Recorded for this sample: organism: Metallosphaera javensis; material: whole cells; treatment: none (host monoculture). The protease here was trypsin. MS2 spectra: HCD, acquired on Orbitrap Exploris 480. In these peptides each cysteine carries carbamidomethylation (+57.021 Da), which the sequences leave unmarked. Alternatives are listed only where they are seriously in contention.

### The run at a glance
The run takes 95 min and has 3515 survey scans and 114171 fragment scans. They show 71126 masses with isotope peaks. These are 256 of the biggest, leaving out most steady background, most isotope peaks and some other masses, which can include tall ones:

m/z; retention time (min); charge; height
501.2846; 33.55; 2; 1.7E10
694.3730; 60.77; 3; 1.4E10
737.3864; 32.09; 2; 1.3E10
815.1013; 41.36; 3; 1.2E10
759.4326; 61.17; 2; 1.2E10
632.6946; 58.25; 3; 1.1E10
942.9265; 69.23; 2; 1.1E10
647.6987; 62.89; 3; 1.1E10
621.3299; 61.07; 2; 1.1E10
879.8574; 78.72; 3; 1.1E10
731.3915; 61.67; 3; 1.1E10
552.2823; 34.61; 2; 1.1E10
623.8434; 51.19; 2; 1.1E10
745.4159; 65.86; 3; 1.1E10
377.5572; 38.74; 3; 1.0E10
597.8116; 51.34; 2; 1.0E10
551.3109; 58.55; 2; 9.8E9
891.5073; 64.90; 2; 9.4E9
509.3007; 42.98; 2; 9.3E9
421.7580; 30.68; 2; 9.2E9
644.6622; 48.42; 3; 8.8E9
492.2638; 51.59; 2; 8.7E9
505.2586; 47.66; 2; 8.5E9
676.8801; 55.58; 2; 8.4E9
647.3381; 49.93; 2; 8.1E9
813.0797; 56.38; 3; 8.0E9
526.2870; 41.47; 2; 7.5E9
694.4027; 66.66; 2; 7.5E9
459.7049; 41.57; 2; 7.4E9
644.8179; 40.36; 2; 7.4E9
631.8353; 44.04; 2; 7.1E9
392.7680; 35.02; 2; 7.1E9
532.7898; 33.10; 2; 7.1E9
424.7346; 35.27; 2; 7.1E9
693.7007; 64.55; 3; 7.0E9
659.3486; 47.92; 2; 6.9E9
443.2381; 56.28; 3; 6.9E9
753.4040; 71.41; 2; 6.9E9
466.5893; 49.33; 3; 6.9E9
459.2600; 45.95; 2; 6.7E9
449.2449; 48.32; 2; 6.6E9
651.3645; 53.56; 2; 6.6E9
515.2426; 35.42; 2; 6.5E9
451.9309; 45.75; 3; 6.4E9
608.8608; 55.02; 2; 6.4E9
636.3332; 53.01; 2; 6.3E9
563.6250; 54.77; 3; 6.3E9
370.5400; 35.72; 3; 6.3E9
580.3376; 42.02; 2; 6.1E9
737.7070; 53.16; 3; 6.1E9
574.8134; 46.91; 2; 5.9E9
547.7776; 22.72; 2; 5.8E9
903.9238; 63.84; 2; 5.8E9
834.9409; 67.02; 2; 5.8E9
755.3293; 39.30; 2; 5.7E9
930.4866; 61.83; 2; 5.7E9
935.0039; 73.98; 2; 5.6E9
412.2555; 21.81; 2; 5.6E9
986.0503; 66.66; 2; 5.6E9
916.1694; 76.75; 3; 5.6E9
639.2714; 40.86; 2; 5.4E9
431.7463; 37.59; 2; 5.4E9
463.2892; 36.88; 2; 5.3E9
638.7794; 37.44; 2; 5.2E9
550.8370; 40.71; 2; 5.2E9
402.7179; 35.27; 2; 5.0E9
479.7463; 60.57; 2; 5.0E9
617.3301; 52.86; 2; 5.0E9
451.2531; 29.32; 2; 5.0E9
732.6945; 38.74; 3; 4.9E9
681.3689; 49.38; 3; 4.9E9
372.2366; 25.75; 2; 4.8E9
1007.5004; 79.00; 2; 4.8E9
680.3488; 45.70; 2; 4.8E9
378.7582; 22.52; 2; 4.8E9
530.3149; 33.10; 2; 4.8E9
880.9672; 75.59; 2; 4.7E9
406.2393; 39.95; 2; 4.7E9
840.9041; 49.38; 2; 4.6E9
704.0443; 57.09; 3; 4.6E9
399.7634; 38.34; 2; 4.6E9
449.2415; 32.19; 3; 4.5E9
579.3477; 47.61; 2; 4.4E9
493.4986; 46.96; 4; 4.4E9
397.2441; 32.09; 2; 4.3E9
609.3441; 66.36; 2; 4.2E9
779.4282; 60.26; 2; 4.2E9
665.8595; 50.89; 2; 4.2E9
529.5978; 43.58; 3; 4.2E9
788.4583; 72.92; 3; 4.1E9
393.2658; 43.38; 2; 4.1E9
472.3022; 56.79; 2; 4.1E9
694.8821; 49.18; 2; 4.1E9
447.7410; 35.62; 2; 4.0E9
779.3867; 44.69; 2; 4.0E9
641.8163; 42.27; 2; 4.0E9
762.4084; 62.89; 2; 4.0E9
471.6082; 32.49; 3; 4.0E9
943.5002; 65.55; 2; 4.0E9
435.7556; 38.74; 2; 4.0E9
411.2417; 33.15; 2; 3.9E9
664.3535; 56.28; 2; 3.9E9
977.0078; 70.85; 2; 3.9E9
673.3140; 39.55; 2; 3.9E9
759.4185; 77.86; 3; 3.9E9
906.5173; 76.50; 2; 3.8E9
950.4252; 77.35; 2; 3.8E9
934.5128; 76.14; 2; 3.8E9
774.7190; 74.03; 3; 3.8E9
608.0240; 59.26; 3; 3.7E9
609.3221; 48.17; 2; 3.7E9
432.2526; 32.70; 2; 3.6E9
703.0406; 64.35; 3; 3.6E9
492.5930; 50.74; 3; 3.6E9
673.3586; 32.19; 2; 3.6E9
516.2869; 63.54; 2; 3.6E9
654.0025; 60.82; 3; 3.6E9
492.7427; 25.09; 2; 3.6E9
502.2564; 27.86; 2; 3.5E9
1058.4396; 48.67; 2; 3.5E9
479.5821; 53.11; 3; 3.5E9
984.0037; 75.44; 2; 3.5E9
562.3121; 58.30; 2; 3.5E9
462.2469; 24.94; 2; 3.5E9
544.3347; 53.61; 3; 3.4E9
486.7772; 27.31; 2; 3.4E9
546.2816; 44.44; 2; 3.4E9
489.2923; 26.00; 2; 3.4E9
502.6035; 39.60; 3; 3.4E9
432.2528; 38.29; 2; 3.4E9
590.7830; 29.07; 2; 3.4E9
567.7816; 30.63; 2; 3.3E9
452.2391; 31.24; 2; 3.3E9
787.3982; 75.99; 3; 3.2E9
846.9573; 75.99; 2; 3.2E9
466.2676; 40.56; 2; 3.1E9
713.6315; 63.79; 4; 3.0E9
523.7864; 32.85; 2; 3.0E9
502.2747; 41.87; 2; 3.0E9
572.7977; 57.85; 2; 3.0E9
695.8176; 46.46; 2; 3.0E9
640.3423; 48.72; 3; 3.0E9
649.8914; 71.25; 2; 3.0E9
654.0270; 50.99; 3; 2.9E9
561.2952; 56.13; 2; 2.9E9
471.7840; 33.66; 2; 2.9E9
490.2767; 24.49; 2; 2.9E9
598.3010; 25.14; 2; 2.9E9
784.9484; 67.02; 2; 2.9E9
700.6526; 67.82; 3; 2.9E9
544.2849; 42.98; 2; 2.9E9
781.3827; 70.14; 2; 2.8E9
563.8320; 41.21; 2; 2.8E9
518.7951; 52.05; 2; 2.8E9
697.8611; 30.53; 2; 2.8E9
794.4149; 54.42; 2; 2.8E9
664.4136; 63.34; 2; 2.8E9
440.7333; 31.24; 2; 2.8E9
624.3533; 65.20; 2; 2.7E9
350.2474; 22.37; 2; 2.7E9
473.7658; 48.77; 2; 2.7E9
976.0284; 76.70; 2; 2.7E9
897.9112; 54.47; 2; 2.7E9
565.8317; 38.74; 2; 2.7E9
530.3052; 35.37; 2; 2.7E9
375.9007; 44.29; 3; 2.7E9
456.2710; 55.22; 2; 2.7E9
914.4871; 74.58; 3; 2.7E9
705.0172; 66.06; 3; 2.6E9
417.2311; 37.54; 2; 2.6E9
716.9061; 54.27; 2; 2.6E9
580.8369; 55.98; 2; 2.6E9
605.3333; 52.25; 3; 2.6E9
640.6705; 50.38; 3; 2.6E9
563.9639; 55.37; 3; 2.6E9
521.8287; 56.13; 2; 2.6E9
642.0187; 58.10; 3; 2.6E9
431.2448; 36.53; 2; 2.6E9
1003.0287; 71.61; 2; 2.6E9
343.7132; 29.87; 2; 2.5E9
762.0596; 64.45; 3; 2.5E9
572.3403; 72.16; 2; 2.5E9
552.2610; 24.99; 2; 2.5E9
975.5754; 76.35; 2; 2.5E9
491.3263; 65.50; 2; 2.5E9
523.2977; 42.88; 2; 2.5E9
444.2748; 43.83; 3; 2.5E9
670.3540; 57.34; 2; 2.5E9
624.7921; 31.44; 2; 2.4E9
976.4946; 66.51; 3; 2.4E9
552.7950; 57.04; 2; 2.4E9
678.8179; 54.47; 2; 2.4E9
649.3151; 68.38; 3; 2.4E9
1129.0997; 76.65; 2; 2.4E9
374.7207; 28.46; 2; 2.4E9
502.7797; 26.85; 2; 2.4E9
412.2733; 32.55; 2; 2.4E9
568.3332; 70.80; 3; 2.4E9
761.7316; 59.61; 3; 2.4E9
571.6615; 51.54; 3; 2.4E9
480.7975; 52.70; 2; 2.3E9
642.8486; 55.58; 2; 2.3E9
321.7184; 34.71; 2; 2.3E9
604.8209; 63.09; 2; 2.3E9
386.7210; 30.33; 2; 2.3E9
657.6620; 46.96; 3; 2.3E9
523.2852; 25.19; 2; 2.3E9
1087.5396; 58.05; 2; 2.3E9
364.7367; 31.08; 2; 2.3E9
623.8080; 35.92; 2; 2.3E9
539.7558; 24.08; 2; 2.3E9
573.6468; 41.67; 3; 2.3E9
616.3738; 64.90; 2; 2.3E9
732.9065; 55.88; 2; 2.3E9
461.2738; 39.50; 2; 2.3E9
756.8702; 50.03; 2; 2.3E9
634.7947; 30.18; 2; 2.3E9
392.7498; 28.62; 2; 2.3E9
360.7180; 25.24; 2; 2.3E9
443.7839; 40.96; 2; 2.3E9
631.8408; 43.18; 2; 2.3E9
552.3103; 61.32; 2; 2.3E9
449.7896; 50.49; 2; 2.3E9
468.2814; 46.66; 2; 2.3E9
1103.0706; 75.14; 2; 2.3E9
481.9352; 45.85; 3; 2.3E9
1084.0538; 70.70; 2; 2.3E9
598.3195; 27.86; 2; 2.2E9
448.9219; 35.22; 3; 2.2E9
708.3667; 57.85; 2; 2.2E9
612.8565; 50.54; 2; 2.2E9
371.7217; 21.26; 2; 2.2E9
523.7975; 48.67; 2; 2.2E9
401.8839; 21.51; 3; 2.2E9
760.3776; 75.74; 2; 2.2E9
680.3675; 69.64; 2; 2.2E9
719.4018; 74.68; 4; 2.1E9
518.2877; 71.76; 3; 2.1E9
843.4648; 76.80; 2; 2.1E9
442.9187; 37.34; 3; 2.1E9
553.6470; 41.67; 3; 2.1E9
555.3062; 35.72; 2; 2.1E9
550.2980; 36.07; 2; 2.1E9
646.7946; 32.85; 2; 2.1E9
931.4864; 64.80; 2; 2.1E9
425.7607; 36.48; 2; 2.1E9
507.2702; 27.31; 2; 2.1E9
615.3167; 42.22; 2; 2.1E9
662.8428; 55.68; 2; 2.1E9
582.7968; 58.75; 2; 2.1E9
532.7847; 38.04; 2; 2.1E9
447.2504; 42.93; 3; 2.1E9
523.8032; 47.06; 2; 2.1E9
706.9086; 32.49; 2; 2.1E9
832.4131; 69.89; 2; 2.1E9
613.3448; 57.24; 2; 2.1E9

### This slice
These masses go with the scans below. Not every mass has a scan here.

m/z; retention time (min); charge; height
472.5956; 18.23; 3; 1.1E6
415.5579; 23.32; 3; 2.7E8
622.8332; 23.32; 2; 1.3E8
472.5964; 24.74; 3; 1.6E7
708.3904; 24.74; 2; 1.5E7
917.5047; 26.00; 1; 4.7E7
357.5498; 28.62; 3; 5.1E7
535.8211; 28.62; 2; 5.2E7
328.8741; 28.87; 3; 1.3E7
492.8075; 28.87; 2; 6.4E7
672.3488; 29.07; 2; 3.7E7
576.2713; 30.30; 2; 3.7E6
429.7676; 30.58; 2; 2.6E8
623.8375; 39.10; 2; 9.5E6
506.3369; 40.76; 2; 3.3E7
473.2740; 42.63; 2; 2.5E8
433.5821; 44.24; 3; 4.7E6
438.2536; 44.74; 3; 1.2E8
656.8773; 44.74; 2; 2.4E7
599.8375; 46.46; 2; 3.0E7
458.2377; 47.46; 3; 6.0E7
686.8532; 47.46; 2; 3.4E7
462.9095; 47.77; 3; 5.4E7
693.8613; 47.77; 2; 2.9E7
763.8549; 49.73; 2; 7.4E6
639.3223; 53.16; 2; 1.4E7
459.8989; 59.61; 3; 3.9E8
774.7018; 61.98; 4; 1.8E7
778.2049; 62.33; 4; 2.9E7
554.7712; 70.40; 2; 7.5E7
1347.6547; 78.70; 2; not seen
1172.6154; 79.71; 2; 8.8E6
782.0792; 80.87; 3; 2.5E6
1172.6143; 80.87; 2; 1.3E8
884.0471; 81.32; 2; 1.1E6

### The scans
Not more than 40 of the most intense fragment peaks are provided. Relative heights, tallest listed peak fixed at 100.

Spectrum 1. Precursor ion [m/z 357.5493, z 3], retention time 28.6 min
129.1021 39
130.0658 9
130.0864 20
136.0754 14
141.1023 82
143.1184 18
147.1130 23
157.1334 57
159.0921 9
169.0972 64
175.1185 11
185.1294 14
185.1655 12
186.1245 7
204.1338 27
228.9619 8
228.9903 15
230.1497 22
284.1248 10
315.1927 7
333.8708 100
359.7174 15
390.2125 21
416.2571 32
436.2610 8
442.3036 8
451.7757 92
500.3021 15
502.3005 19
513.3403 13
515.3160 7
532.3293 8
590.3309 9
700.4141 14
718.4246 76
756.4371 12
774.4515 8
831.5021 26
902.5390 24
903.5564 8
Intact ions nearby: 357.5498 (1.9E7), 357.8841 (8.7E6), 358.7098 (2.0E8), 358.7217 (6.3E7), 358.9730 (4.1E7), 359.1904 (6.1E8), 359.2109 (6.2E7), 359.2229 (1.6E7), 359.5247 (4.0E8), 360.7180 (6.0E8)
Candidate: APAISK(me)VWGK (85%)
What each peak is: 129.1021 y1-H2O, 130.0864 y1-NH3, 141.1023 a2, 147.1130 y1, 157.1334 AI-CO internal, 159.0921 imm(W), 169.0972 b2, 185.1294 AI internal, 186.1245 y2-H2O, 204.1338 y2, 230.1497 SK(me) internal, 333.8708 y9(3+), 359.7174 y6(2+), 390.2125 y3, 416.2571 y7(2+), 442.3036 ISK(me)V internal, 451.7757 y8(2+), 500.3021 y9(2+), 700.4141 y6-H2O, 718.4246 y6, 831.5021 y7, 902.5390 y8

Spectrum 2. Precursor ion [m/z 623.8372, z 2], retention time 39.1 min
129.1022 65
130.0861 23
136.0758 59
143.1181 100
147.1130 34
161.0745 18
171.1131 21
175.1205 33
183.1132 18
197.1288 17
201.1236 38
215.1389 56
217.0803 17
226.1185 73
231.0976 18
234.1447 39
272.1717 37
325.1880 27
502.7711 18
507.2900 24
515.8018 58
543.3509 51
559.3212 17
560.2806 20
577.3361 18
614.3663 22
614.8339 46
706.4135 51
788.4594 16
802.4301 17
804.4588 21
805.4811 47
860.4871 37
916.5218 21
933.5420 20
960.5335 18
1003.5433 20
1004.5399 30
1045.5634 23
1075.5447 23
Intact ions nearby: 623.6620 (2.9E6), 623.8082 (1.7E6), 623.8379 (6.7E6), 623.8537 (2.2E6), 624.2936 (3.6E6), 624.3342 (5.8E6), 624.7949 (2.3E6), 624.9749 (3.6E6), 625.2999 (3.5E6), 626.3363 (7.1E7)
Candidate: ESPQVYPLVSK (99%)
What each peak is: 129.1022 y1-H2O, 130.0861 y1-NH3, 136.0758 imm(Y), 147.1130 y1, 217.0803 b2, 234.1447 y2, 325.1880 PQV internal, 507.2900 y9-NH3(2+), 515.8018 y9(2+), 543.3509 y5, 559.3212 y10(2+), 614.8339 prec-H2O(2+), 706.4135 y6, 788.4594 y7-NH3, 805.4811 y7, 916.5218 y8-NH3, 933.5420 y8

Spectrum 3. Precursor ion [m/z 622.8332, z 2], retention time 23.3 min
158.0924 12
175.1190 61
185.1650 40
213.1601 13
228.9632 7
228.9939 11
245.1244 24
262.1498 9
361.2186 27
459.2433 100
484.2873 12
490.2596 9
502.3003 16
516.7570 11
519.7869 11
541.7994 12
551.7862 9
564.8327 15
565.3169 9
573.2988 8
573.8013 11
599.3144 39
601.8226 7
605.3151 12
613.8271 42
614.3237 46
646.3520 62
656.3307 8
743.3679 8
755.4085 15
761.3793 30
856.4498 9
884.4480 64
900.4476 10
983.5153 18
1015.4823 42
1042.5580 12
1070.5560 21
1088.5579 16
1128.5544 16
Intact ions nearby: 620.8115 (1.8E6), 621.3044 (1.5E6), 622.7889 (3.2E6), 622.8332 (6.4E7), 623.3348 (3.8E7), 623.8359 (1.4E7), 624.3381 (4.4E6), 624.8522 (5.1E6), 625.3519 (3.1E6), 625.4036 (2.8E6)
Candidate: VLDRDGVEVSR (99%)
What each peak is: 158.0924 y1-NH3, 175.1190 y1, 185.1650 a2, 213.1601 b2, 245.1244 y2-NH3, 262.1498 y2, 361.2186 y3, 459.2433 y8(2+), 484.2873 b4, 490.2596 y4, 516.7570 y9(2+), 573.2988 y10(2+), 573.8013 y10(2+) 13C, 599.3144 b5, 613.8271 prec-H2O(2+), 614.3237 prec-NH3(2+), 646.3520 y6, 656.3307 b6, 743.3679 y7-H2O, 755.4085 b7, 761.3793 y7, 856.4498 a8, 884.4480 b8, 900.4476 y8-NH3, 983.5153 b9, 1015.4823 y9-NH3, 1042.5580 a10, 1070.5560 b10, 1128.5544 y10-NH3

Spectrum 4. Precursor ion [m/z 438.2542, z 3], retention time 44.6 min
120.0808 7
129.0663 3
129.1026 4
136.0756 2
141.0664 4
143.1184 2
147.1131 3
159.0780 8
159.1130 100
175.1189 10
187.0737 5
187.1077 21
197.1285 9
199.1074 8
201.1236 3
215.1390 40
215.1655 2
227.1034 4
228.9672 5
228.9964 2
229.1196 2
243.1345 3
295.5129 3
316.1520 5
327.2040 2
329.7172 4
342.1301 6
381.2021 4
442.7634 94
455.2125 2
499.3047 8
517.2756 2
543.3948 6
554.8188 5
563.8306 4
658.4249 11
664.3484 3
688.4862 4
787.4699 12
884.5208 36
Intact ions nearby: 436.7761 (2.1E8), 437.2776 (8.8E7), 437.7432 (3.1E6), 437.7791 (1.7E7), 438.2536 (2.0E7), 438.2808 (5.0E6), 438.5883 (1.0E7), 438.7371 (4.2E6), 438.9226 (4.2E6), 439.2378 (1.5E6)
Candidate: SVEIPEDILK(me)R (85%)
What each peak is: 159.1130 a2, 175.1189 y1, 187.1077 b2, 199.1074 PE-CO internal, 201.1236 VE-CO internal, 215.1390 EI-CO internal, 227.1034 PE internal, 229.1196 VE internal, 243.1345 EI internal, 316.1520 b3, 329.7172 y5(2+), 342.1301 PED internal, 442.7634 y7(2+), 455.2125 IPED internal, 499.3047 y8(2+), 543.3948 y4, 554.8188 y9-H2O(2+), 563.8306 y9(2+), 658.4249 y5, 787.4699 y6, 884.5208 y7

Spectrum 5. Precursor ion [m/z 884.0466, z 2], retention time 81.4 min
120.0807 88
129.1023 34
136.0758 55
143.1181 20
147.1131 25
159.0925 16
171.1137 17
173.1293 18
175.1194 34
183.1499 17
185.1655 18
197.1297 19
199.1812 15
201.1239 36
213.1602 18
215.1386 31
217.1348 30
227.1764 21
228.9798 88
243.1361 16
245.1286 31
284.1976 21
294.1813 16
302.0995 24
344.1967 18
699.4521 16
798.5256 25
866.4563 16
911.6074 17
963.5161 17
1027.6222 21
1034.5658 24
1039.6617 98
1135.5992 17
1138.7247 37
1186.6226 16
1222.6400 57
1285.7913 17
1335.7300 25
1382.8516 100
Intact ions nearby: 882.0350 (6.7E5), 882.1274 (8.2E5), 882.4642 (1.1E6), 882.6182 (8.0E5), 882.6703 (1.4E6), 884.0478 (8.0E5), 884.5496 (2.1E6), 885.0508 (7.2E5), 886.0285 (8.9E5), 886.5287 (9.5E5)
Candidate: LGLTPFVGAIVAGIILGR (99%)
What each peak is: 120.0807 imm(F), 143.1181 a2, 171.1137 b2, 175.1194 y1, 284.1976 b3, 344.1967 PFV internal, 699.4521 y7, 798.5256 y8, 911.6074 y9, 1039.6617 y11, 1138.7247 y12, 1285.7913 y13, 1382.8516 y14

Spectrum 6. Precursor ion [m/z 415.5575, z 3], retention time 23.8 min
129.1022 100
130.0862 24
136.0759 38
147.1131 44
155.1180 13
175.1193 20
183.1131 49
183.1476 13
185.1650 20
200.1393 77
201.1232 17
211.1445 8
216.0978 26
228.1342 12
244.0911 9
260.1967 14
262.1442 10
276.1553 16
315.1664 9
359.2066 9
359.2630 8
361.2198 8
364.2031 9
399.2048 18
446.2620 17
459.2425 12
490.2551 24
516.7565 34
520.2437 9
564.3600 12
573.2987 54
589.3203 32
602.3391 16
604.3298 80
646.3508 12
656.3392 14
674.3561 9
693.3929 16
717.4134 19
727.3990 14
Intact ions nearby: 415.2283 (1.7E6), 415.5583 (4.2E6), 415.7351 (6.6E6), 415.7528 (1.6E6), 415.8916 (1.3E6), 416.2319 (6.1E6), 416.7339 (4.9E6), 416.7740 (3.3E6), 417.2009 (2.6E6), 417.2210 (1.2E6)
Same neutral mass as scan 3, at another charge. The peaks in common include scan 3's b6, y1, y3, y4, y6, y8(2+), y9(2+) and y10(2+).
Candidate: VLDRDGVEVSR (99%)
What each peak is: 175.1193 y1, 185.1650 a2, 315.1664 y6-NH3(2+), 361.2198 y3, 459.2425 y8(2+), 490.2551 y4, 516.7565 y9(2+), 573.2987 y10(2+), 646.3508 y6, 656.3392 b6

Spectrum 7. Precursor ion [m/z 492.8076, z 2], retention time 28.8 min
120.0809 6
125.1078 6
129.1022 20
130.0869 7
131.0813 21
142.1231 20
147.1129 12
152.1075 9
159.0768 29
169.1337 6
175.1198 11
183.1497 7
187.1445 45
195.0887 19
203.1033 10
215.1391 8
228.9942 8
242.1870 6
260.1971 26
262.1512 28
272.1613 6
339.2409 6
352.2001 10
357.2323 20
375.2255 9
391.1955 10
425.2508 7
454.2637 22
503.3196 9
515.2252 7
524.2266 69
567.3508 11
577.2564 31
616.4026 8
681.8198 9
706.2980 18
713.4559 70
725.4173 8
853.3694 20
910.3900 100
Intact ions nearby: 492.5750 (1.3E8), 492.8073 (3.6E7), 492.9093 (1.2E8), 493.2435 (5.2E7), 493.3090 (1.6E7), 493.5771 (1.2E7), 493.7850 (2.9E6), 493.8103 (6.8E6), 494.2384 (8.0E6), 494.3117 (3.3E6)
Candidate: SALPIKDLK (99%)
What each peak is: 129.1022 y1-H2O, 130.0869 y1-NH3, 131.0813 a2, 147.1129 y1, 159.0768 b2, 242.1870 y2-H2O, 260.1971 y2, 272.1613 b3, 339.2409 PIK internal, 357.2323 y6(2+), 375.2255 y3, 454.2637 PIKD internal, 503.3196 y4, 567.3508 PIKDL internal, 616.4026 y5, 713.4559 y6, 725.4173 b7
Probable second peptide in the scan: LTTIHGFEGEESR (3+), giving 175.1198 y1, 215.1391 b2, 262.1512 y2, 391.1955 y3, 577.2564 y5, 706.2980 y6, 853.3694 y7, 910.3900 y8

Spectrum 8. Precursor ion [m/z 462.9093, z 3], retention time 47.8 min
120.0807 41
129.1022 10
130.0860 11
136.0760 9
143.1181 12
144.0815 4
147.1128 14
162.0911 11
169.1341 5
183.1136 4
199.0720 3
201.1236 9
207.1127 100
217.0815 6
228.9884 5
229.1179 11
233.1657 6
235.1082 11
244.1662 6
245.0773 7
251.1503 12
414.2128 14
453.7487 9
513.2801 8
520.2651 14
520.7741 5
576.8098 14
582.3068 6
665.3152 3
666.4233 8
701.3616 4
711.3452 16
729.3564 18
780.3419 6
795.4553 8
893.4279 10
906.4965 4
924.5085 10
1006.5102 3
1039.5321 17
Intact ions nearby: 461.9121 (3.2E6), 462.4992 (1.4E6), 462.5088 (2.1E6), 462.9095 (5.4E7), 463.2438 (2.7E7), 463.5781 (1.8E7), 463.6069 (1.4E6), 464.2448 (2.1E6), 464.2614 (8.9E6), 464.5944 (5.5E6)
Candidate: SFLDEETK(me)YLK (85%)
What each peak is: 120.0807 imm(F), 129.1022 y1-H2O, 130.0860 y1-NH3, 136.0760 imm(Y), 147.1128 y1, 201.1236 LD-CO internal, 207.1127 a2, 217.0815 DE-CO internal, 229.1179 LD internal, 235.1082 b2, 244.1662 TK(me) internal, 245.0773 DE internal, 453.7487 y7-H2O(2+), 520.2651 y8(2+), 576.8098 y9(2+), 666.4233 y5, 795.4553 y6, 906.4965 y7-H2O, 924.5085 y7, 1039.5321 y8

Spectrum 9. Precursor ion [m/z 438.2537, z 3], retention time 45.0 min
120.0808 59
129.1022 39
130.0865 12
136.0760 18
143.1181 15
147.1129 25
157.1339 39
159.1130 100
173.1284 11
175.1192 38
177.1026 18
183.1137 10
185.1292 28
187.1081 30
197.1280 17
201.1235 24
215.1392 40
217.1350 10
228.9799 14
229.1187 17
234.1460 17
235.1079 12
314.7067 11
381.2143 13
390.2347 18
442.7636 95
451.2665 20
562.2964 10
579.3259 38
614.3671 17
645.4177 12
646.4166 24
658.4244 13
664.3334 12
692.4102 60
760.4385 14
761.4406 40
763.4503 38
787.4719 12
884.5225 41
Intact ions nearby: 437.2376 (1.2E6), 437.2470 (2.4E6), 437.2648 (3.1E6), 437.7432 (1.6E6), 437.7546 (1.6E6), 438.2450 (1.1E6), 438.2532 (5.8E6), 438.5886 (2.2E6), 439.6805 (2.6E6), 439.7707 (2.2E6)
The same precursor as scan 4 and at about the same time. Shared peaks include that scan's b2, y1, y5, y6, y7 and y7(2+).
Candidate: SVEIPEDILK(me)R (55%); SVEIPED(me)ILKR (30%)
What each peak is, assuming the first: 159.1130 a2, 175.1192 y1, 187.1081 b2, 442.7636 y7(2+), 658.4244 y5, 787.4719 y6, 884.5225 y7

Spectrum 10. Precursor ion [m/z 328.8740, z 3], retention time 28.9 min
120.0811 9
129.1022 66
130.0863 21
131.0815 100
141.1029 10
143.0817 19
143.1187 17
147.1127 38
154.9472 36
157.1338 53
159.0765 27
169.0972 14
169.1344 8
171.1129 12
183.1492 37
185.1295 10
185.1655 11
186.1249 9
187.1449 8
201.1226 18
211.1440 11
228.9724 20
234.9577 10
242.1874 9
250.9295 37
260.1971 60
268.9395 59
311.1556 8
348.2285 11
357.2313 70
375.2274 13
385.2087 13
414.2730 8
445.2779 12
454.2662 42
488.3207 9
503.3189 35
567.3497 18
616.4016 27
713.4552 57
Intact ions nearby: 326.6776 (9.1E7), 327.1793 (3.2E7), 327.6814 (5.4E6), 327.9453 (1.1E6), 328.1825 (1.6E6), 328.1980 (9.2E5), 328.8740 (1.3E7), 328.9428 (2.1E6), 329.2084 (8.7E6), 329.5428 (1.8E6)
Same neutral mass as scan 7, at another charge and at about the same time. The peaks in common include that scan's b2, y1, y2, y3, y4, y5, y6 and y6(2+).
Candidate: SALPIKDLK (99%)
What each peak is: 129.1022 y1-H2O, 130.0863 y1-NH3, 131.0815 a2, 147.1127 y1, 157.1338 AL-CO internal, 159.0765 b2, 183.1492 LP-CO internal, 185.1295 AL internal, 211.1440 LP internal, 242.1874 y2-H2O, 260.1971 y2, 348.2285 y6-H2O(2+), 357.2313 y6(2+), 375.2274 y3, 454.2662 PIKD internal, 503.3189 y4, 567.3497 PIKDL internal, 616.4016 y5, 713.4552 y6

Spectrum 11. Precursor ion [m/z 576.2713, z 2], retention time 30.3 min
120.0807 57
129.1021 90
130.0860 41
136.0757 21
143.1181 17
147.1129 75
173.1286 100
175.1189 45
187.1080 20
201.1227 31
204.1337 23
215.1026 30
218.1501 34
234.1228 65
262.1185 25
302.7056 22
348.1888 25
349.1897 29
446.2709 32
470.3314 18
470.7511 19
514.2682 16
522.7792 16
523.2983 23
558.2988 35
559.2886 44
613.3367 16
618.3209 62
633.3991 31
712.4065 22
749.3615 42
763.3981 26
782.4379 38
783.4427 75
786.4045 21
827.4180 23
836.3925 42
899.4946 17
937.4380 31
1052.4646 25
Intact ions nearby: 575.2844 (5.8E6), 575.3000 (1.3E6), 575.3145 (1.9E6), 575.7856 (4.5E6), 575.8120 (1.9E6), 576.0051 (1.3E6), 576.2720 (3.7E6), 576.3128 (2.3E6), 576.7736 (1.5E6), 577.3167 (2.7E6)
Candidate: VDSTMGDSALR (90%)
What each peak is: 175.1189 y1, 187.1080 a2, 215.1026 b2, 446.2709 y4, 618.3209 y6, 749.3615 y7, 937.4380 y9, 1052.4646 y10

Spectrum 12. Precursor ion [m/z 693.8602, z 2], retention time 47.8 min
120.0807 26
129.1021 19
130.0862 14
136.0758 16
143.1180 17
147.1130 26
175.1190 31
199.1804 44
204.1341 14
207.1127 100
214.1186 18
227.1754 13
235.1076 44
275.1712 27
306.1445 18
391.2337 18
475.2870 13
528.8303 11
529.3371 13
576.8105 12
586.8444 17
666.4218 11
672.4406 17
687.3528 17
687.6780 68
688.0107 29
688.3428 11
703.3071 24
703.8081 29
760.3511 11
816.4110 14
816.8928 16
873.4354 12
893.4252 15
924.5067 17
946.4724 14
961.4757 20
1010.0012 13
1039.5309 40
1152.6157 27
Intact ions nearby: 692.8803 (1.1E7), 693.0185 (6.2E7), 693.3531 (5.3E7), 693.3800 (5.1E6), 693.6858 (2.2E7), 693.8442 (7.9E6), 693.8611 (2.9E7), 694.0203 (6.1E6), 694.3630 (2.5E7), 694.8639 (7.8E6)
Same neutral mass as scan 8, at another charge and at about the same time. Recurring here: that scan's b2, y1, y5, y7, y8 and y9(2+).
Candidate: SFLDEETK(me)YLK (85%)
What each peak is: 120.0807 imm(F), 129.1021 y1-H2O, 130.0862 y1-NH3, 136.0758 imm(Y), 147.1130 y1, 207.1127 a2, 235.1076 b2, 576.8105 y9(2+), 666.4218 y5, 924.5067 y7, 1039.5309 y8, 1152.6157 y9

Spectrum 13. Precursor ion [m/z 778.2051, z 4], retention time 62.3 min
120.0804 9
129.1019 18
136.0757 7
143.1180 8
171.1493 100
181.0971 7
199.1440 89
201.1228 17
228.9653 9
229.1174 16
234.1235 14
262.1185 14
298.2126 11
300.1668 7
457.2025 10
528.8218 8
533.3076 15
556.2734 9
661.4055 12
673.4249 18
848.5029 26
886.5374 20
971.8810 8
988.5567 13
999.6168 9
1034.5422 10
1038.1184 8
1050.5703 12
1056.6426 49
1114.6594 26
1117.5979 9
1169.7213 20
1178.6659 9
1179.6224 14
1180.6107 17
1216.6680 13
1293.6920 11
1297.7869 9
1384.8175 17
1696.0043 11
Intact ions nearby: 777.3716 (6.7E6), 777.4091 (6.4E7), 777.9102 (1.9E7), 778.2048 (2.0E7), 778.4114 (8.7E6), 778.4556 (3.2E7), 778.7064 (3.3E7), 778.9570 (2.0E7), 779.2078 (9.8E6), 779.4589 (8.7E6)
Candidate: VVVEGGNVKPGPPLAPTLSQLGLNVGEVVK(me)K (25%); VVVEGGNVKPGPPLAPTLSQLGLNVGE(me)VVKK (10%)
What each peak is, assuming the first: 129.1019 y1-H2O, 171.1493 a2, 199.1440 b2, 201.1228 LS internal, 229.1174 VE internal, 298.2126 b3, 528.8218 y10(2+), 533.3076 PGPPLA internal, 673.4249 y6, 848.5029 y16(2+), 886.5374 y8, 999.6168 y9, 1056.6426 y10, 1114.6594 y22(2+), 1169.7213 y11, 1297.7869 y12, 1384.8175 y13, 1696.0043 y16

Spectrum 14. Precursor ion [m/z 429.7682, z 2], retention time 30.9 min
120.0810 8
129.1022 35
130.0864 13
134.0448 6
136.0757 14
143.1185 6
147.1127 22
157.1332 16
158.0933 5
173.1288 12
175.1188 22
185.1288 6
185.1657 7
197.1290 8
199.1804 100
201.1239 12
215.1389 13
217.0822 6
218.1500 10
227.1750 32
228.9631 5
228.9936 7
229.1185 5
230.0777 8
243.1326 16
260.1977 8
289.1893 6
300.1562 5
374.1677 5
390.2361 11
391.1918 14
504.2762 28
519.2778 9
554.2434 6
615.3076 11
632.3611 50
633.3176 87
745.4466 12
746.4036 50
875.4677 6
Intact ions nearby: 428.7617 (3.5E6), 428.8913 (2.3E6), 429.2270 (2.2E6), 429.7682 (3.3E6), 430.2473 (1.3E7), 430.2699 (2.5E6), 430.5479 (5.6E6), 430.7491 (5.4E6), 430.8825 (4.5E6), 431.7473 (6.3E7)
Candidate: LILETAAK (99%)
What each peak is: 129.1022 y1-H2O, 130.0864 y1-NH3, 147.1127 y1, 199.1804 a2, 201.1239 y2-NH3, 218.1500 y2, 227.1750 b2, 289.1893 y3, 390.2361 y4, 519.2778 y5, 632.3611 y6, 745.4466 y7

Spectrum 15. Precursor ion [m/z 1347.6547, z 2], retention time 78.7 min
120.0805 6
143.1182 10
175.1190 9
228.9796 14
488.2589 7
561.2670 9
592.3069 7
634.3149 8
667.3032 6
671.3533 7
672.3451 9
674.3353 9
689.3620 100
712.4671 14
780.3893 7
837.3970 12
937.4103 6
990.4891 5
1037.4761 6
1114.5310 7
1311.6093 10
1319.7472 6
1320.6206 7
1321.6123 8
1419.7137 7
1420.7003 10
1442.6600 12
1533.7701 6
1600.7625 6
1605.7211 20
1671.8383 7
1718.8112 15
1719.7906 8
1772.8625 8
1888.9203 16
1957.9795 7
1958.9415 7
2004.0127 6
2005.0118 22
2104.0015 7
Candidate: VFTATASQGLLYMTEMIYWAGGQR (90%)
What each peak is: 120.0805 imm(F), 175.1190 y1, 488.2589 y5, 674.3353 y6, 837.3970 y7, 1311.6093 y11, 1442.6600 y12, 1605.7211 y13, 1718.8112 y14, 1888.9203 y16, 2104.0015 y18

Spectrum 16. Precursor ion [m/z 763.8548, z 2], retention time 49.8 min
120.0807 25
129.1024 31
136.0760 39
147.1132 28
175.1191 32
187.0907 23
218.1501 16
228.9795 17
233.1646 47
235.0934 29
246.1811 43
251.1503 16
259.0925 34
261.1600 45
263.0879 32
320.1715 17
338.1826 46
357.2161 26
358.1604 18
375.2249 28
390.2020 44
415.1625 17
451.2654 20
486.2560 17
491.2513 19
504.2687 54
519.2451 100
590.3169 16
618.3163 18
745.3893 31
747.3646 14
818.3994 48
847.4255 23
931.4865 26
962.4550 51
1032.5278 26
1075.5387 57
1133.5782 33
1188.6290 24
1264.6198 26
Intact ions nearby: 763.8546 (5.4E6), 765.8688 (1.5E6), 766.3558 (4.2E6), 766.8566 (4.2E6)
Candidate: MMMTTIANEELSR (99%)
What each peak is: 175.1191 y1, 235.0934 a2, 263.0879 b2, 747.3646 y6, 818.3994 y7, 931.4865 y8, 1032.5278 y9, 1133.5782 y10, 1264.6198 y11

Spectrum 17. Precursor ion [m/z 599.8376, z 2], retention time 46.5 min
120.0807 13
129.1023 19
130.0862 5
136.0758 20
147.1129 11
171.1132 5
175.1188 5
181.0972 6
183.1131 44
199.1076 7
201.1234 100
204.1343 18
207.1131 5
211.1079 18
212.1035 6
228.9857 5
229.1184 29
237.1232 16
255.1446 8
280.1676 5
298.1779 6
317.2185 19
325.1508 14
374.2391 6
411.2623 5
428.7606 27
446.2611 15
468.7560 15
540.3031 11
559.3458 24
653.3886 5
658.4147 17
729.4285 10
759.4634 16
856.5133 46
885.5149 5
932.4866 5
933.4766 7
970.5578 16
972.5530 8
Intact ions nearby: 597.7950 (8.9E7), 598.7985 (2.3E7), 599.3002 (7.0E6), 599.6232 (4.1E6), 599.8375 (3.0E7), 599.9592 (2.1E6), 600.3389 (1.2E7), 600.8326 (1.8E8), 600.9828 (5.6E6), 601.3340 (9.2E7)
Candidate: EVNPTVLELGK (99%)
What each peak is: 129.1023 y1-H2O, 130.0862 y1-NH3, 147.1129 y1, 171.1132 LG internal, 181.0972 PT-H2O internal, 199.1076 PT internal, 201.1234 a2, 204.1343 y2, 211.1079 b2-H2O, 212.1035 NP internal, 229.1184 b2, 280.1676 PTV-H2O internal, 298.1779 PTV internal, 317.2185 y3, 325.1508 b3-H2O, 411.2623 PTVL internal, 428.7606 y8(2+), 446.2611 y4, 540.3031 PTVLE internal, 559.3458 y5, 653.3886 PTVLEL internal, 658.4147 y6, 759.4634 y7, 856.5133 y8, 970.5578 y9
Probable second peptide in the scan: DLSGVGQAVLNK (2+), giving 374.2391 y3, 729.4285 y7, 885.5149 y9, 972.5530 y10

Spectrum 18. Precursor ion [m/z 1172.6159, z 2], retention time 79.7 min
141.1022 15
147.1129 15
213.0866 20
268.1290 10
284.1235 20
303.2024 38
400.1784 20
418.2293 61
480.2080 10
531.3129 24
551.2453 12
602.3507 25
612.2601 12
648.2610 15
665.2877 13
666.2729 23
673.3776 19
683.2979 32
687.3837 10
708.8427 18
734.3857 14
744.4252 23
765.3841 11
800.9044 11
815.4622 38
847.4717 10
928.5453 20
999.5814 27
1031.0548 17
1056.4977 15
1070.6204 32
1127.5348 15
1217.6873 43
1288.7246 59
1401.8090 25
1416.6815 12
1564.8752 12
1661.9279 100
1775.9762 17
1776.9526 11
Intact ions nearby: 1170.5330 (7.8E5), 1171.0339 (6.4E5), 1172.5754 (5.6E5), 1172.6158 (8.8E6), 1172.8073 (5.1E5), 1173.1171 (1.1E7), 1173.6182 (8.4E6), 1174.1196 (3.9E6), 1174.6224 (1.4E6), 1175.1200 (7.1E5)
Candidate: APDPSTNPYLAFAAIAAAALDGVK (99%)
What each peak is: 141.1022 a2, 147.1129 y1, 213.0866 PD internal, 284.1235 b3, 303.2024 y3, 418.2293 y4, 531.3129 y5, 551.2453 b6-H2O, 602.3507 y6, 612.2601 PDPSTN internal, 665.2877 b7-H2O, 666.2729 b7-NH3, 683.2979 b7, 744.4252 y8, 815.4622 y9, 928.5453 y10, 999.5814 y11, 1031.0548 y21(2+), 1056.4977 b10, 1070.6204 y12, 1127.5348 b11, 1217.6873 y13, 1288.7246 y14, 1401.8090 y15, 1416.6815 b14, 1564.8752 y16, 1661.9279 y17, 1775.9762 y18

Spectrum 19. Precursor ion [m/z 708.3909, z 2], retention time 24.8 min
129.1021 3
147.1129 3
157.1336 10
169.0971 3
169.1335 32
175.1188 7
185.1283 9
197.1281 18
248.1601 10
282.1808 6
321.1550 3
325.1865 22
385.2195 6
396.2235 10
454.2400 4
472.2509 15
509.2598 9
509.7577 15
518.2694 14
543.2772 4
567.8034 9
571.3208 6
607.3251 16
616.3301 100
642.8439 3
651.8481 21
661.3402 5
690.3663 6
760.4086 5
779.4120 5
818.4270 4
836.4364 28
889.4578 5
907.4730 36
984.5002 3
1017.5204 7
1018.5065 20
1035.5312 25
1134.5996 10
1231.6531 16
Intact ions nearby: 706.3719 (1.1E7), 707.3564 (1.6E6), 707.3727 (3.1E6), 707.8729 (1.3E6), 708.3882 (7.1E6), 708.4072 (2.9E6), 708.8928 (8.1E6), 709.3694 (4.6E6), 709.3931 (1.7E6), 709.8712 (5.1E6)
Candidate: IAPVQAGAHVSHTK (99%)
What each peak is: 129.1021 y1-H2O, 147.1129 y1, 157.1336 a2, 169.0971 AP internal, 169.1335 PV-CO internal, 185.1283 b2, 197.1281 PV internal, 248.1601 y2, 282.1808 b3, 325.1865 PVQ internal, 385.2195 y3, 396.2235 APVQ internal, 454.2400 y9(2+), 472.2509 y4, 509.2598 y10-H2O(2+), 509.7577 y10-NH3(2+), 518.2694 y10(2+), 567.8034 y11(2+), 571.3208 y5, 607.3251 y12-H2O(2+), 616.3301 y12(2+), 642.8439 y13-H2O(2+), 651.8481 y13(2+), 690.3663 y6-H2O, 779.4120 y7, 818.4270 y8-H2O, 836.4364 y8, 889.4578 y9-H2O, 907.4730 y9, 1017.5204 y10-H2O, 1018.5065 y10-NH3, 1035.5312 y10, 1134.5996 y11, 1231.6531 y12

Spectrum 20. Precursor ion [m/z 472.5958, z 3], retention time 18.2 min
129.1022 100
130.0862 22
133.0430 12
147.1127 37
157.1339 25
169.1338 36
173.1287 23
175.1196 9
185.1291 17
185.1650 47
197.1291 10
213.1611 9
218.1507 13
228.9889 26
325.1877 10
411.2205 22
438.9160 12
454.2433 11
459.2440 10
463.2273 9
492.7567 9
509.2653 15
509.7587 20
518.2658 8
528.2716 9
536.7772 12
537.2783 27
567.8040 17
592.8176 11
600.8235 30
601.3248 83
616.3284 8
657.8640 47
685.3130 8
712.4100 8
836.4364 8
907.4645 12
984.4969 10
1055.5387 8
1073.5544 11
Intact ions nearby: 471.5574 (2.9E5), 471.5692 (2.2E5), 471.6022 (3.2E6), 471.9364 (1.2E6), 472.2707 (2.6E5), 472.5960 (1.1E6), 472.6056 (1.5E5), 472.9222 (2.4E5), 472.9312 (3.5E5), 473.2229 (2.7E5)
Same neutral mass as scan 19, in a different charge state, but 7 min earlier. Recurring here: that scan's b2, y1, y8, y9, y9(2+), y10(2+), y11(2+) and y12(2+).
Candidate: IAPVQAGAHVSHTK (85%)
What each peak is: 129.1022 y1-H2O, 130.0862 y1-NH3, 147.1127 y1, 157.1339 a2, 185.1291 b2, 325.1877 PVQ internal, 411.2205 y12(3+), 454.2433 y9(2+), 509.2653 y10-H2O(2+), 509.7587 y10-NH3(2+), 518.2658 y10(2+), 567.8040 y11(2+), 616.3284 y12(2+), 836.4364 y8, 907.4645 y9

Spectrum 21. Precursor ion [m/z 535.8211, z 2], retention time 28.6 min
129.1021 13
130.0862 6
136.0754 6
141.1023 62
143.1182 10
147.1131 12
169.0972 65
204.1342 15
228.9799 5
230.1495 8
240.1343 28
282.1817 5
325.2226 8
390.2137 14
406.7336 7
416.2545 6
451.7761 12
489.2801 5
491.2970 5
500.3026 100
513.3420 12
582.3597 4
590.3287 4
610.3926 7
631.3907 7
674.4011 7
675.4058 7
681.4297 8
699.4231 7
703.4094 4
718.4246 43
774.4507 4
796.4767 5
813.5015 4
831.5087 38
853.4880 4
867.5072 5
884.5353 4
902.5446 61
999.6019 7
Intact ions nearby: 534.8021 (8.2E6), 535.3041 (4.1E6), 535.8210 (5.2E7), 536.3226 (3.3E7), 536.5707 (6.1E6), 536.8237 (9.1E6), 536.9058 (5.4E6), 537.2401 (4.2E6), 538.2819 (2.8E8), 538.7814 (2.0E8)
Same neutral mass as scan 1, at another charge and at about the same time. Shared peaks include scan 1's y2, y3, y6, y7, y7(2+), y8, y8(2+) and y9(2+).
Candidate: APAISK(me)VWGK (90%)
What each peak is: 129.1021 y1-H2O, 130.0862 y1-NH3, 141.1023 a2, 147.1131 y1, 169.0972 b2, 204.1342 y2, 230.1495 SK(me) internal, 240.1343 b3, 282.1817 PAI internal, 390.2137 y3, 416.2545 y7(2+), 451.7761 y8(2+), 489.2801 y4, 491.2970 y9-H2O(2+), 500.3026 y9(2+), 582.3597 b6, 610.3926 PAISK(me)V internal, 631.3907 y5, 681.4297 b7, 718.4246 y6, 813.5015 y7-H2O, 831.5087 y7, 867.5072 b8, 884.5353 y8-H2O, 902.5446 y8, 999.6019 y9

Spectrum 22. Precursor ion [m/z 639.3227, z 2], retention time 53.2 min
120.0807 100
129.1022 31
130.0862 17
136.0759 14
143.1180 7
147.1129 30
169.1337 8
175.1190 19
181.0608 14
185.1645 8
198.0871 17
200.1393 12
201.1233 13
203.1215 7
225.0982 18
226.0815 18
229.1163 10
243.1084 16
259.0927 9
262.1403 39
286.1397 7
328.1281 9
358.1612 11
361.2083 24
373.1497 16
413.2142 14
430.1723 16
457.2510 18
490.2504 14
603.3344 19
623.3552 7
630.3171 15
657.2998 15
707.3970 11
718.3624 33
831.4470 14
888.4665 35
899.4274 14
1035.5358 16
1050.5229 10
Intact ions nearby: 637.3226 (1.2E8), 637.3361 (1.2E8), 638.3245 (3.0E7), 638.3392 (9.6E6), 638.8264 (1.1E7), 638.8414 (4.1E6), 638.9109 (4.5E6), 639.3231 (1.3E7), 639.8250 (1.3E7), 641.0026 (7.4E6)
Candidate: QNFGLDLEVDK (99%)
What each peak is: 120.0807 imm(F), 129.1022 y1-H2O, 130.0862 y1-NH3, 147.1129 y1, 201.1233 LD-CO internal, 225.0982 b2-H2O, 226.0815 b2-NH3, 229.1163 LD internal, 243.1084 b2, 262.1403 y2, 286.1397 GLD internal, 358.1612 DLE internal, 361.2083 y3, 373.1497 b3-NH3, 430.1723 b4-NH3, 490.2504 y4, 603.3344 y5, 630.3171 prec-H2O(2+), 657.2998 b6-H2O, 718.3624 y6, 831.4470 y7, 888.4665 y8, 899.4274 b8-H2O, 1035.5358 y9

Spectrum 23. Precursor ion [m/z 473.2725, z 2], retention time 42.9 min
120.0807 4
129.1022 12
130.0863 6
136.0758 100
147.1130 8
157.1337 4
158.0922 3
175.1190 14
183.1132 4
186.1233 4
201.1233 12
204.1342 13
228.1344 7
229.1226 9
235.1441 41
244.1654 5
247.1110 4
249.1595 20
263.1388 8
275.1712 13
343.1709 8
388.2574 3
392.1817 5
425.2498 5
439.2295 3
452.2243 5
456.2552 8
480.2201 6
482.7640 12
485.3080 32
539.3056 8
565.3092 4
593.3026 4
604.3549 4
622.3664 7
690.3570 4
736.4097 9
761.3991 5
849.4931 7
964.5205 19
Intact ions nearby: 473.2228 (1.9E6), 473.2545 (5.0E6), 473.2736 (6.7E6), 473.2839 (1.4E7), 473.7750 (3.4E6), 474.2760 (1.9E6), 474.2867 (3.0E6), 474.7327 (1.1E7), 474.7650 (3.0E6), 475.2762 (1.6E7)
Candidate: LSEINIAGK via the M+1 peak (75%)
What each peak is: 129.1022 y1-H2O, 130.0863 y1-NH3, 147.1130 y1, 183.1132 b2-H2O, 186.1233 y2-H2O, 201.1233 b2, 204.1342 y2, 275.1712 y3, 388.2574 y4

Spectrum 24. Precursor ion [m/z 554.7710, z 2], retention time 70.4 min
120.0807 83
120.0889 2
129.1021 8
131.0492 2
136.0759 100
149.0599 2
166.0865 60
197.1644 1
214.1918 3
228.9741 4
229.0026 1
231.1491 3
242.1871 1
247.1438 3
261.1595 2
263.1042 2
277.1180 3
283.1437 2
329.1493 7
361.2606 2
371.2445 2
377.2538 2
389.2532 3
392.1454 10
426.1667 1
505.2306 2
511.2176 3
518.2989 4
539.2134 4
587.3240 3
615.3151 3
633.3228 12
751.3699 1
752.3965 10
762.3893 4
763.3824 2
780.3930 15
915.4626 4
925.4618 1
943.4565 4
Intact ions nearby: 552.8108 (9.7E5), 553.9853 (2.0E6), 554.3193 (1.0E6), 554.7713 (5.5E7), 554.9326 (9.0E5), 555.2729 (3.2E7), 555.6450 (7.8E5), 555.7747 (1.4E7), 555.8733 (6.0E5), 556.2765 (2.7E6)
Candidate: KLFEDFYF (99%)
What each peak is: 120.0807 imm(F), 136.0759 imm(Y), 166.0865 y1, 214.1918 a2, 242.1871 b2, 261.1595 LF internal, 263.1042 DF internal, 277.1180 FE internal, 329.1493 y2, 361.2606 a3, 371.2445 b3-H2O, 389.2532 b3, 392.1454 FED internal, 426.1667 DFY internal, 505.2306 LFED internal, 518.2989 b4, 539.2134 FEDF internal, 615.3151 b5-H2O, 633.3228 b5, 752.3965 a6, 762.3893 b6-H2O, 780.3930 b6, 915.4626 a7, 943.4565 b7

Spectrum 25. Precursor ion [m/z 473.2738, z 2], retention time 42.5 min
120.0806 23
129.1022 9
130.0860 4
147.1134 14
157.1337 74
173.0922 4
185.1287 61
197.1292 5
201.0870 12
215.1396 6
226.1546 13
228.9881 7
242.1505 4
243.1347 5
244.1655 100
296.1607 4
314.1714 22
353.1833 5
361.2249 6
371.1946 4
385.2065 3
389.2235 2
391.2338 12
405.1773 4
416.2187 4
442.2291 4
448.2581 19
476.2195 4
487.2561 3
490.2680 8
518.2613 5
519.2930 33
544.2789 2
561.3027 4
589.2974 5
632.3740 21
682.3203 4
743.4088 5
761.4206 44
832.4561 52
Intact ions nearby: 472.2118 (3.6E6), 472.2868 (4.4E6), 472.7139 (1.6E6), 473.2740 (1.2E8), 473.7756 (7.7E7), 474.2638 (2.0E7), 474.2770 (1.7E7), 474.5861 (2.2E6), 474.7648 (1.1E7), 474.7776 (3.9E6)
Candidate: IAELAGFPK (99%)
What each peak is: 120.0806 imm(F), 129.1022 y1-H2O, 130.0860 y1-NH3, 147.1134 y1, 157.1337 a2, 173.0922 AE-CO internal, 185.1287 b2, 201.0870 AE internal, 215.1396 EL-CO internal, 226.1546 y2-H2O, 242.1505 LAG internal, 243.1347 EL internal, 244.1655 y2, 296.1607 b3-H2O, 314.1714 b3, 371.1946 ELAG internal, 385.2065 AELA internal, 391.2338 y3, 448.2581 y4, 519.2930 y5, 632.3740 y6, 743.4088 y7-H2O, 761.4206 y7, 832.4561 y8

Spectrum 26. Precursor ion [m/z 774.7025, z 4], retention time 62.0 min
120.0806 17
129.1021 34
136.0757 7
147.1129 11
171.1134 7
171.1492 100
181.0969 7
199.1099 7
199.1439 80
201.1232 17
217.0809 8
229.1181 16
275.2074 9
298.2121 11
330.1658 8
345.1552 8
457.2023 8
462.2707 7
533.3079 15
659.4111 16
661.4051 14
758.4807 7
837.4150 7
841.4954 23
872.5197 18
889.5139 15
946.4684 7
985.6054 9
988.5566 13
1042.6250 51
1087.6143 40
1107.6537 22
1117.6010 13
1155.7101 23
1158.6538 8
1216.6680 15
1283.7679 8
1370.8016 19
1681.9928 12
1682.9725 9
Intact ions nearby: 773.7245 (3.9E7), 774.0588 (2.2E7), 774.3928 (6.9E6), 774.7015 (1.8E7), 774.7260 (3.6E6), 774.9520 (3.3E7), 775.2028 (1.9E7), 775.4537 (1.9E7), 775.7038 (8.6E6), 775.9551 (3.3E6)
Candidate: VVVEGGNVKPGPPLAPTLSQLGLNVGEVVKK (90%)
What each peak is: 129.1021 y1-H2O, 147.1129 y1, 171.1134 LG internal, 171.1492 a2, 181.0969 PT-H2O internal, 199.1099 PT internal, 199.1439 b2, 201.1232 LS internal, 229.1181 VE internal, 275.2074 y2, 298.2121 b3, 462.2707 PGPPL internal, 533.3079 PGPPLA internal, 659.4111 y6, 758.4807 y7, 841.4954 y16(2+), 872.5197 y8, 985.6054 y9, 1042.6250 y10, 1107.6537 y22(2+), 1155.7101 y11, 1283.7679 y12, 1370.8016 y13, 1681.9928 y16

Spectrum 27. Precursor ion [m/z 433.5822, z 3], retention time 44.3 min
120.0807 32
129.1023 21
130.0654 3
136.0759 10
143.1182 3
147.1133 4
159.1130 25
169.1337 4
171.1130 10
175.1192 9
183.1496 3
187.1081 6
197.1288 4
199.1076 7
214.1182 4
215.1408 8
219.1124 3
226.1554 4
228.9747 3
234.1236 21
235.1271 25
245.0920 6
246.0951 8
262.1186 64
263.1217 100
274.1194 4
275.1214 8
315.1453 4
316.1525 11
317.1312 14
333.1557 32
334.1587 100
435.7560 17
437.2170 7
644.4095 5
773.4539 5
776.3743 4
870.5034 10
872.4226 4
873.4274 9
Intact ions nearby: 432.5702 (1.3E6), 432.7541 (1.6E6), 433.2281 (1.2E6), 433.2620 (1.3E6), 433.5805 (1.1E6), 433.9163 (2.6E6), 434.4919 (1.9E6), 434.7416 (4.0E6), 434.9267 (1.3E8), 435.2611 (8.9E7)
Compared with scan 4, the neutral mass is about 14.02 Da lighter. The peaks in common include that scan's b2, b3 and y1. Moved by the same mass, divided by the ion's charge: scan 4's y5 to 644.4095, y6 to 773.4539, y7 to 870.5034, y7(2+) to 435.7560.
Candidate: SVEIPEDILKR (90%)
What each peak is: 159.1130 a2, 175.1192 y1, 187.1081 b2, 316.1525 b3, 435.7560 y7(2+), 644.4095 y5, 773.4539 y6, 870.5034 y7

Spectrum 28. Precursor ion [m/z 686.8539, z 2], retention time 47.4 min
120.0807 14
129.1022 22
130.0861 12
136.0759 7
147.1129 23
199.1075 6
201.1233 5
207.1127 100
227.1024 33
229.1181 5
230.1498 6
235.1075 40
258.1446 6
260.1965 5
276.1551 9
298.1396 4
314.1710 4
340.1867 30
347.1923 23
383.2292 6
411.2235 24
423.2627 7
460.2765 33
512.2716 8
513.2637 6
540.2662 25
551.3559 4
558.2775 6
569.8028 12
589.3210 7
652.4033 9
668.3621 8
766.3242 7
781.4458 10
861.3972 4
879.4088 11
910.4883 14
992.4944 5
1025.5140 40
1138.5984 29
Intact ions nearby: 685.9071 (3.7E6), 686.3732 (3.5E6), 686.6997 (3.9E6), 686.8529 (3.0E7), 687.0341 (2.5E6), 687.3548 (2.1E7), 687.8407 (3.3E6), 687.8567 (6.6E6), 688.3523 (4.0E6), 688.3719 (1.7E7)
Compared with scan 12, this peptide measures about 14.01 Da lighter. Shared peaks include that scan's b2 and y1. Shifted by that mass, divided by the ion's charge: that scan's y5 to 652.4033, y7 to 910.4883, y8 to 1025.5140, y9 to 1138.5984, y9(2+) to 569.8028.
Candidate: SFLDEETKYLK (99%)
What each peak is: 120.0807 imm(F), 129.1022 y1-H2O, 130.0861 y1-NH3, 136.0759 imm(Y), 147.1129 y1, 201.1233 LD-CO internal, 207.1127 a2, 229.1181 LD internal, 230.1498 TK internal, 235.1075 b2, 260.1965 y2, 423.2627 y3, 513.2637 y8(2+), 551.3559 y4, 569.8028 y9(2+), 652.4033 y5, 781.4458 y6, 910.4883 y7, 1025.5140 y8, 1138.5984 y9

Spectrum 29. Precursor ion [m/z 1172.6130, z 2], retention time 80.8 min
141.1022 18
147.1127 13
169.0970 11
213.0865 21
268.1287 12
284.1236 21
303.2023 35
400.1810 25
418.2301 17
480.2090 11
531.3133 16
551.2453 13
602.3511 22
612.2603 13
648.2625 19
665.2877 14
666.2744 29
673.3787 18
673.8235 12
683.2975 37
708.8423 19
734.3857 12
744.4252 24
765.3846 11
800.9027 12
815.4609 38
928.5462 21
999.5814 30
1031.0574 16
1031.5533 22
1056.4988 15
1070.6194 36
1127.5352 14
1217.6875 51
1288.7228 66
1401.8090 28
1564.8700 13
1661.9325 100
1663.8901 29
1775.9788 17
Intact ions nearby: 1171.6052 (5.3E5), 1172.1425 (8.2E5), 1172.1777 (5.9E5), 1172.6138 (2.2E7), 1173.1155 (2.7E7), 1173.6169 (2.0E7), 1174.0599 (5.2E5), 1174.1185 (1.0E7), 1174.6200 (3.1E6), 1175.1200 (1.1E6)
The same precursor as scan 18. Recurring here: that scan's y12, y13, y14, y15, y16, y17, y18 and y21(2+).
Candidate: APDPSTNPYLAFAAIAAAALDGVK (99%)
What each peak is: 141.1022 a2, 147.1127 y1, 169.0970 b2, 213.0865 PD internal, 284.1236 b3, 303.2023 y3, 400.1810 PSTN internal, 418.2301 y4, 531.3133 y5, 551.2453 b6-H2O, 602.3511 y6, 612.2603 PDPSTN internal, 665.2877 b7-H2O, 666.2744 b7-NH3, 683.2975 b7, 744.4252 y8, 815.4609 y9, 928.5462 y10, 999.5814 y11, 1031.0574 y21(2+), 1031.5533 y21(2+) 13C, 1056.4988 b10, 1070.6194 y12, 1127.5352 b11, 1217.6875 y13, 1288.7228 y14, 1401.8090 y15, 1564.8700 y16, 1661.9325 y17, 1775.9788 y18

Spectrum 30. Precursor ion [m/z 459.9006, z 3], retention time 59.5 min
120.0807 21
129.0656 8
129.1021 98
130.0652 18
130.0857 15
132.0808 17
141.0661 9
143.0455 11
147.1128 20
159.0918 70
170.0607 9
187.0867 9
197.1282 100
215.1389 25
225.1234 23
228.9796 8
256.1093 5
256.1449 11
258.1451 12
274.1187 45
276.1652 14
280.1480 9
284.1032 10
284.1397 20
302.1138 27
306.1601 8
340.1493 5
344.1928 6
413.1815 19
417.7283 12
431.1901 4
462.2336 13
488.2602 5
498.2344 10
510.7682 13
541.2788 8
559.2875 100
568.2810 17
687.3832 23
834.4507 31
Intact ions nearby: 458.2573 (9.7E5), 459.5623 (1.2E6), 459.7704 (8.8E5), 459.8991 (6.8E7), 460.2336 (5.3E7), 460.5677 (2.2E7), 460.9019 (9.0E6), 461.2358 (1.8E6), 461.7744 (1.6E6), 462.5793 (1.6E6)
Candidate: ELDWFKPWEK (80%); EIDWFKPWEK (20%)
What each peak is, assuming the first: 120.0807 imm(F), 129.1021 y1-H2O, 130.0857 y1-NH3, 147.1128 y1, 159.0918 imm(W), 215.1389 a2, 225.1234 b2-H2O, 256.1449 PW-CO internal, 258.1451 y2-H2O, 274.1187 DW-CO internal, 280.1480 y4(2+), 284.1397 PW internal, 302.1138 DW internal, 340.1493 b3-H2O, 344.1928 y5(2+), 413.1815 PWE internal, 417.7283 y6(2+), 462.2336 y3, 510.7682 y7(2+), 541.2788 y4-H2O, 559.2875 y4, 568.2810 y8(2+), 687.3832 y5, 834.4507 y6

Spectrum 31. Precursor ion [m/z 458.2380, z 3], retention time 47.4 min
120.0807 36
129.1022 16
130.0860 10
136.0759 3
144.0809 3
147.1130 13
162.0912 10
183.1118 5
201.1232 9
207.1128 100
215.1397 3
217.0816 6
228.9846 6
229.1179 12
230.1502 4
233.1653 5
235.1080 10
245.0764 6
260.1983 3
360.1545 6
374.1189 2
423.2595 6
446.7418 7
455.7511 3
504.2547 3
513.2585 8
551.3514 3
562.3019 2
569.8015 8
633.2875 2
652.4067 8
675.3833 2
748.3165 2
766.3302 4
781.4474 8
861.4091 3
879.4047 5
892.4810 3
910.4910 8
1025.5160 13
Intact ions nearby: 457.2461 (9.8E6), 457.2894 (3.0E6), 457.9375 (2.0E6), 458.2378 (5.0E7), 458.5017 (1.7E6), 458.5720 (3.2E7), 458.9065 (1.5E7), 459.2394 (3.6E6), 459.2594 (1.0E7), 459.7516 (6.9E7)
The same neutral mass as scan 28, in a different charge state and at about the same time. Shared peaks include that scan's y3, y4, y5, y6, y7, y8, y8(2+) and y9(2+).
Candidate: SFLDEETKYLK (99%)
What each peak is: 120.0807 imm(F), 129.1022 y1-H2O, 130.0860 y1-NH3, 136.0759 imm(Y), 147.1130 y1, 201.1232 LD-CO internal, 207.1128 a2, 217.0816 DE-CO internal, 229.1179 LD internal, 230.1502 TK internal, 235.1080 b2, 245.0764 DE internal, 260.1983 y2, 374.1189 DEE internal, 423.2595 y3, 446.7418 y7-H2O(2+), 455.7511 y7(2+), 504.2547 y8-H2O(2+), 513.2585 y8(2+), 551.3514 y4, 569.8015 y9(2+), 652.4067 y5, 781.4474 y6, 892.4810 y7-H2O, 910.4910 y7, 1025.5160 y8

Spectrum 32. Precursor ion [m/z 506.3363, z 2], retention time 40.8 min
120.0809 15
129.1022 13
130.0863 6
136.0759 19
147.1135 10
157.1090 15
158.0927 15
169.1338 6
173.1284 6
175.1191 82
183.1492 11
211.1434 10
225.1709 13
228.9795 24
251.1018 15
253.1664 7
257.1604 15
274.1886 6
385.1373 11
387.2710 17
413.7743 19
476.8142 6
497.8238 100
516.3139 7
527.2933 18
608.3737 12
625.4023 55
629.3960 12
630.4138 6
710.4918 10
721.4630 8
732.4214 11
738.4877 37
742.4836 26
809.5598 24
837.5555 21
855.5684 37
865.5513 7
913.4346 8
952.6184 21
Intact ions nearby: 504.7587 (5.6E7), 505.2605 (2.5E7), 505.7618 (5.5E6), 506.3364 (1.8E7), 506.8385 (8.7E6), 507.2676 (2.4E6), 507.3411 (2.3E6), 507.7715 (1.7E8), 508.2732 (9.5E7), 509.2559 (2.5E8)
Candidate: RLLLEIVR (99%)
What each peak is: 157.1090 y1-H2O, 158.0927 y1-NH3, 175.1191 y1, 253.1664 b2-NH3, 257.1604 y2-NH3, 274.1886 y2, 387.2710 y3, 497.8238 prec-NH3(2+), 516.3139 y4, 608.3737 b5-NH3, 625.4023 b5, 629.3960 y5, 710.4918 a6, 721.4630 b6-NH3, 738.4877 b6, 742.4836 y6, 809.5598 a7, 837.5555 b7, 855.5684 y7

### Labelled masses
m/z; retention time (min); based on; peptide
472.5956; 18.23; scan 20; IAPVQAGAHVSHTK
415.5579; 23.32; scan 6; VLDRDGVEVSR
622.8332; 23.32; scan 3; VLDRDGVEVSR
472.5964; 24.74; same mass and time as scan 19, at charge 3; IAPVQAGAHVSHTK
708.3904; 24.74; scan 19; IAPVQAGAHVSHTK
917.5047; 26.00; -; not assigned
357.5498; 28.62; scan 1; APAISK(me)VWGK
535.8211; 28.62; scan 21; APAISK(me)VWGK
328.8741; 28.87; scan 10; SALPIKDLK
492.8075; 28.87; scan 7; SALPIKDLK
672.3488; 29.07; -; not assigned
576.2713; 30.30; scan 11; VDSTMGDSALR
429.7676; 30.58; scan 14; LILETAAK
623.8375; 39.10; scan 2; ESPQVYPLVSK
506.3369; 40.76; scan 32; RLLLEIVR
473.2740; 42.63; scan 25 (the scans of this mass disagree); IAELAGFPK
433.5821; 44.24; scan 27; SVEIPEDILKR
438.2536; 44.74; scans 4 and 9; SVEIPEDILK(me)R
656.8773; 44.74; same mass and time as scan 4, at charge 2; SVEIPEDILK(me)R
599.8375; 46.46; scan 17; EVNPTVLELGK
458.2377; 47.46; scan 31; SFLDEETKYLK
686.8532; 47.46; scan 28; SFLDEETKYLK
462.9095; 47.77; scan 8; SFLDEETK(me)YLK
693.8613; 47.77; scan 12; SFLDEETK(me)YLK
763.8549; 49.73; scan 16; MMMTTIANEELSR
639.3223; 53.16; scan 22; QNFGLDLEVDK
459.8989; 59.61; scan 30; ELDWFKPWEK (I or L uncertain)
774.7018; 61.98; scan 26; VVVEGGNVKPGPPLAPTLSQLGLNVGEVVKK
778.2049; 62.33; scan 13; VVVEGGNVKPGPPLAPTLSQLGLNVGEVVK(me)K (only a guess)
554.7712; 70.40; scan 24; KLFEDFYF
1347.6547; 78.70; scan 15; VFTATASQGLLYMTEMIYWAGGQR
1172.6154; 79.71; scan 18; APDPSTNPYLAFAAIAAAALDGVK
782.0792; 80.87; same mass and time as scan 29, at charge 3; APDPSTNPYLAFAAIAAAALDGVK
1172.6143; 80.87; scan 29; APDPSTNPYLAFAAIAAAALDGVK
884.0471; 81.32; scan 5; LGLTPFVGAIVAGIILGR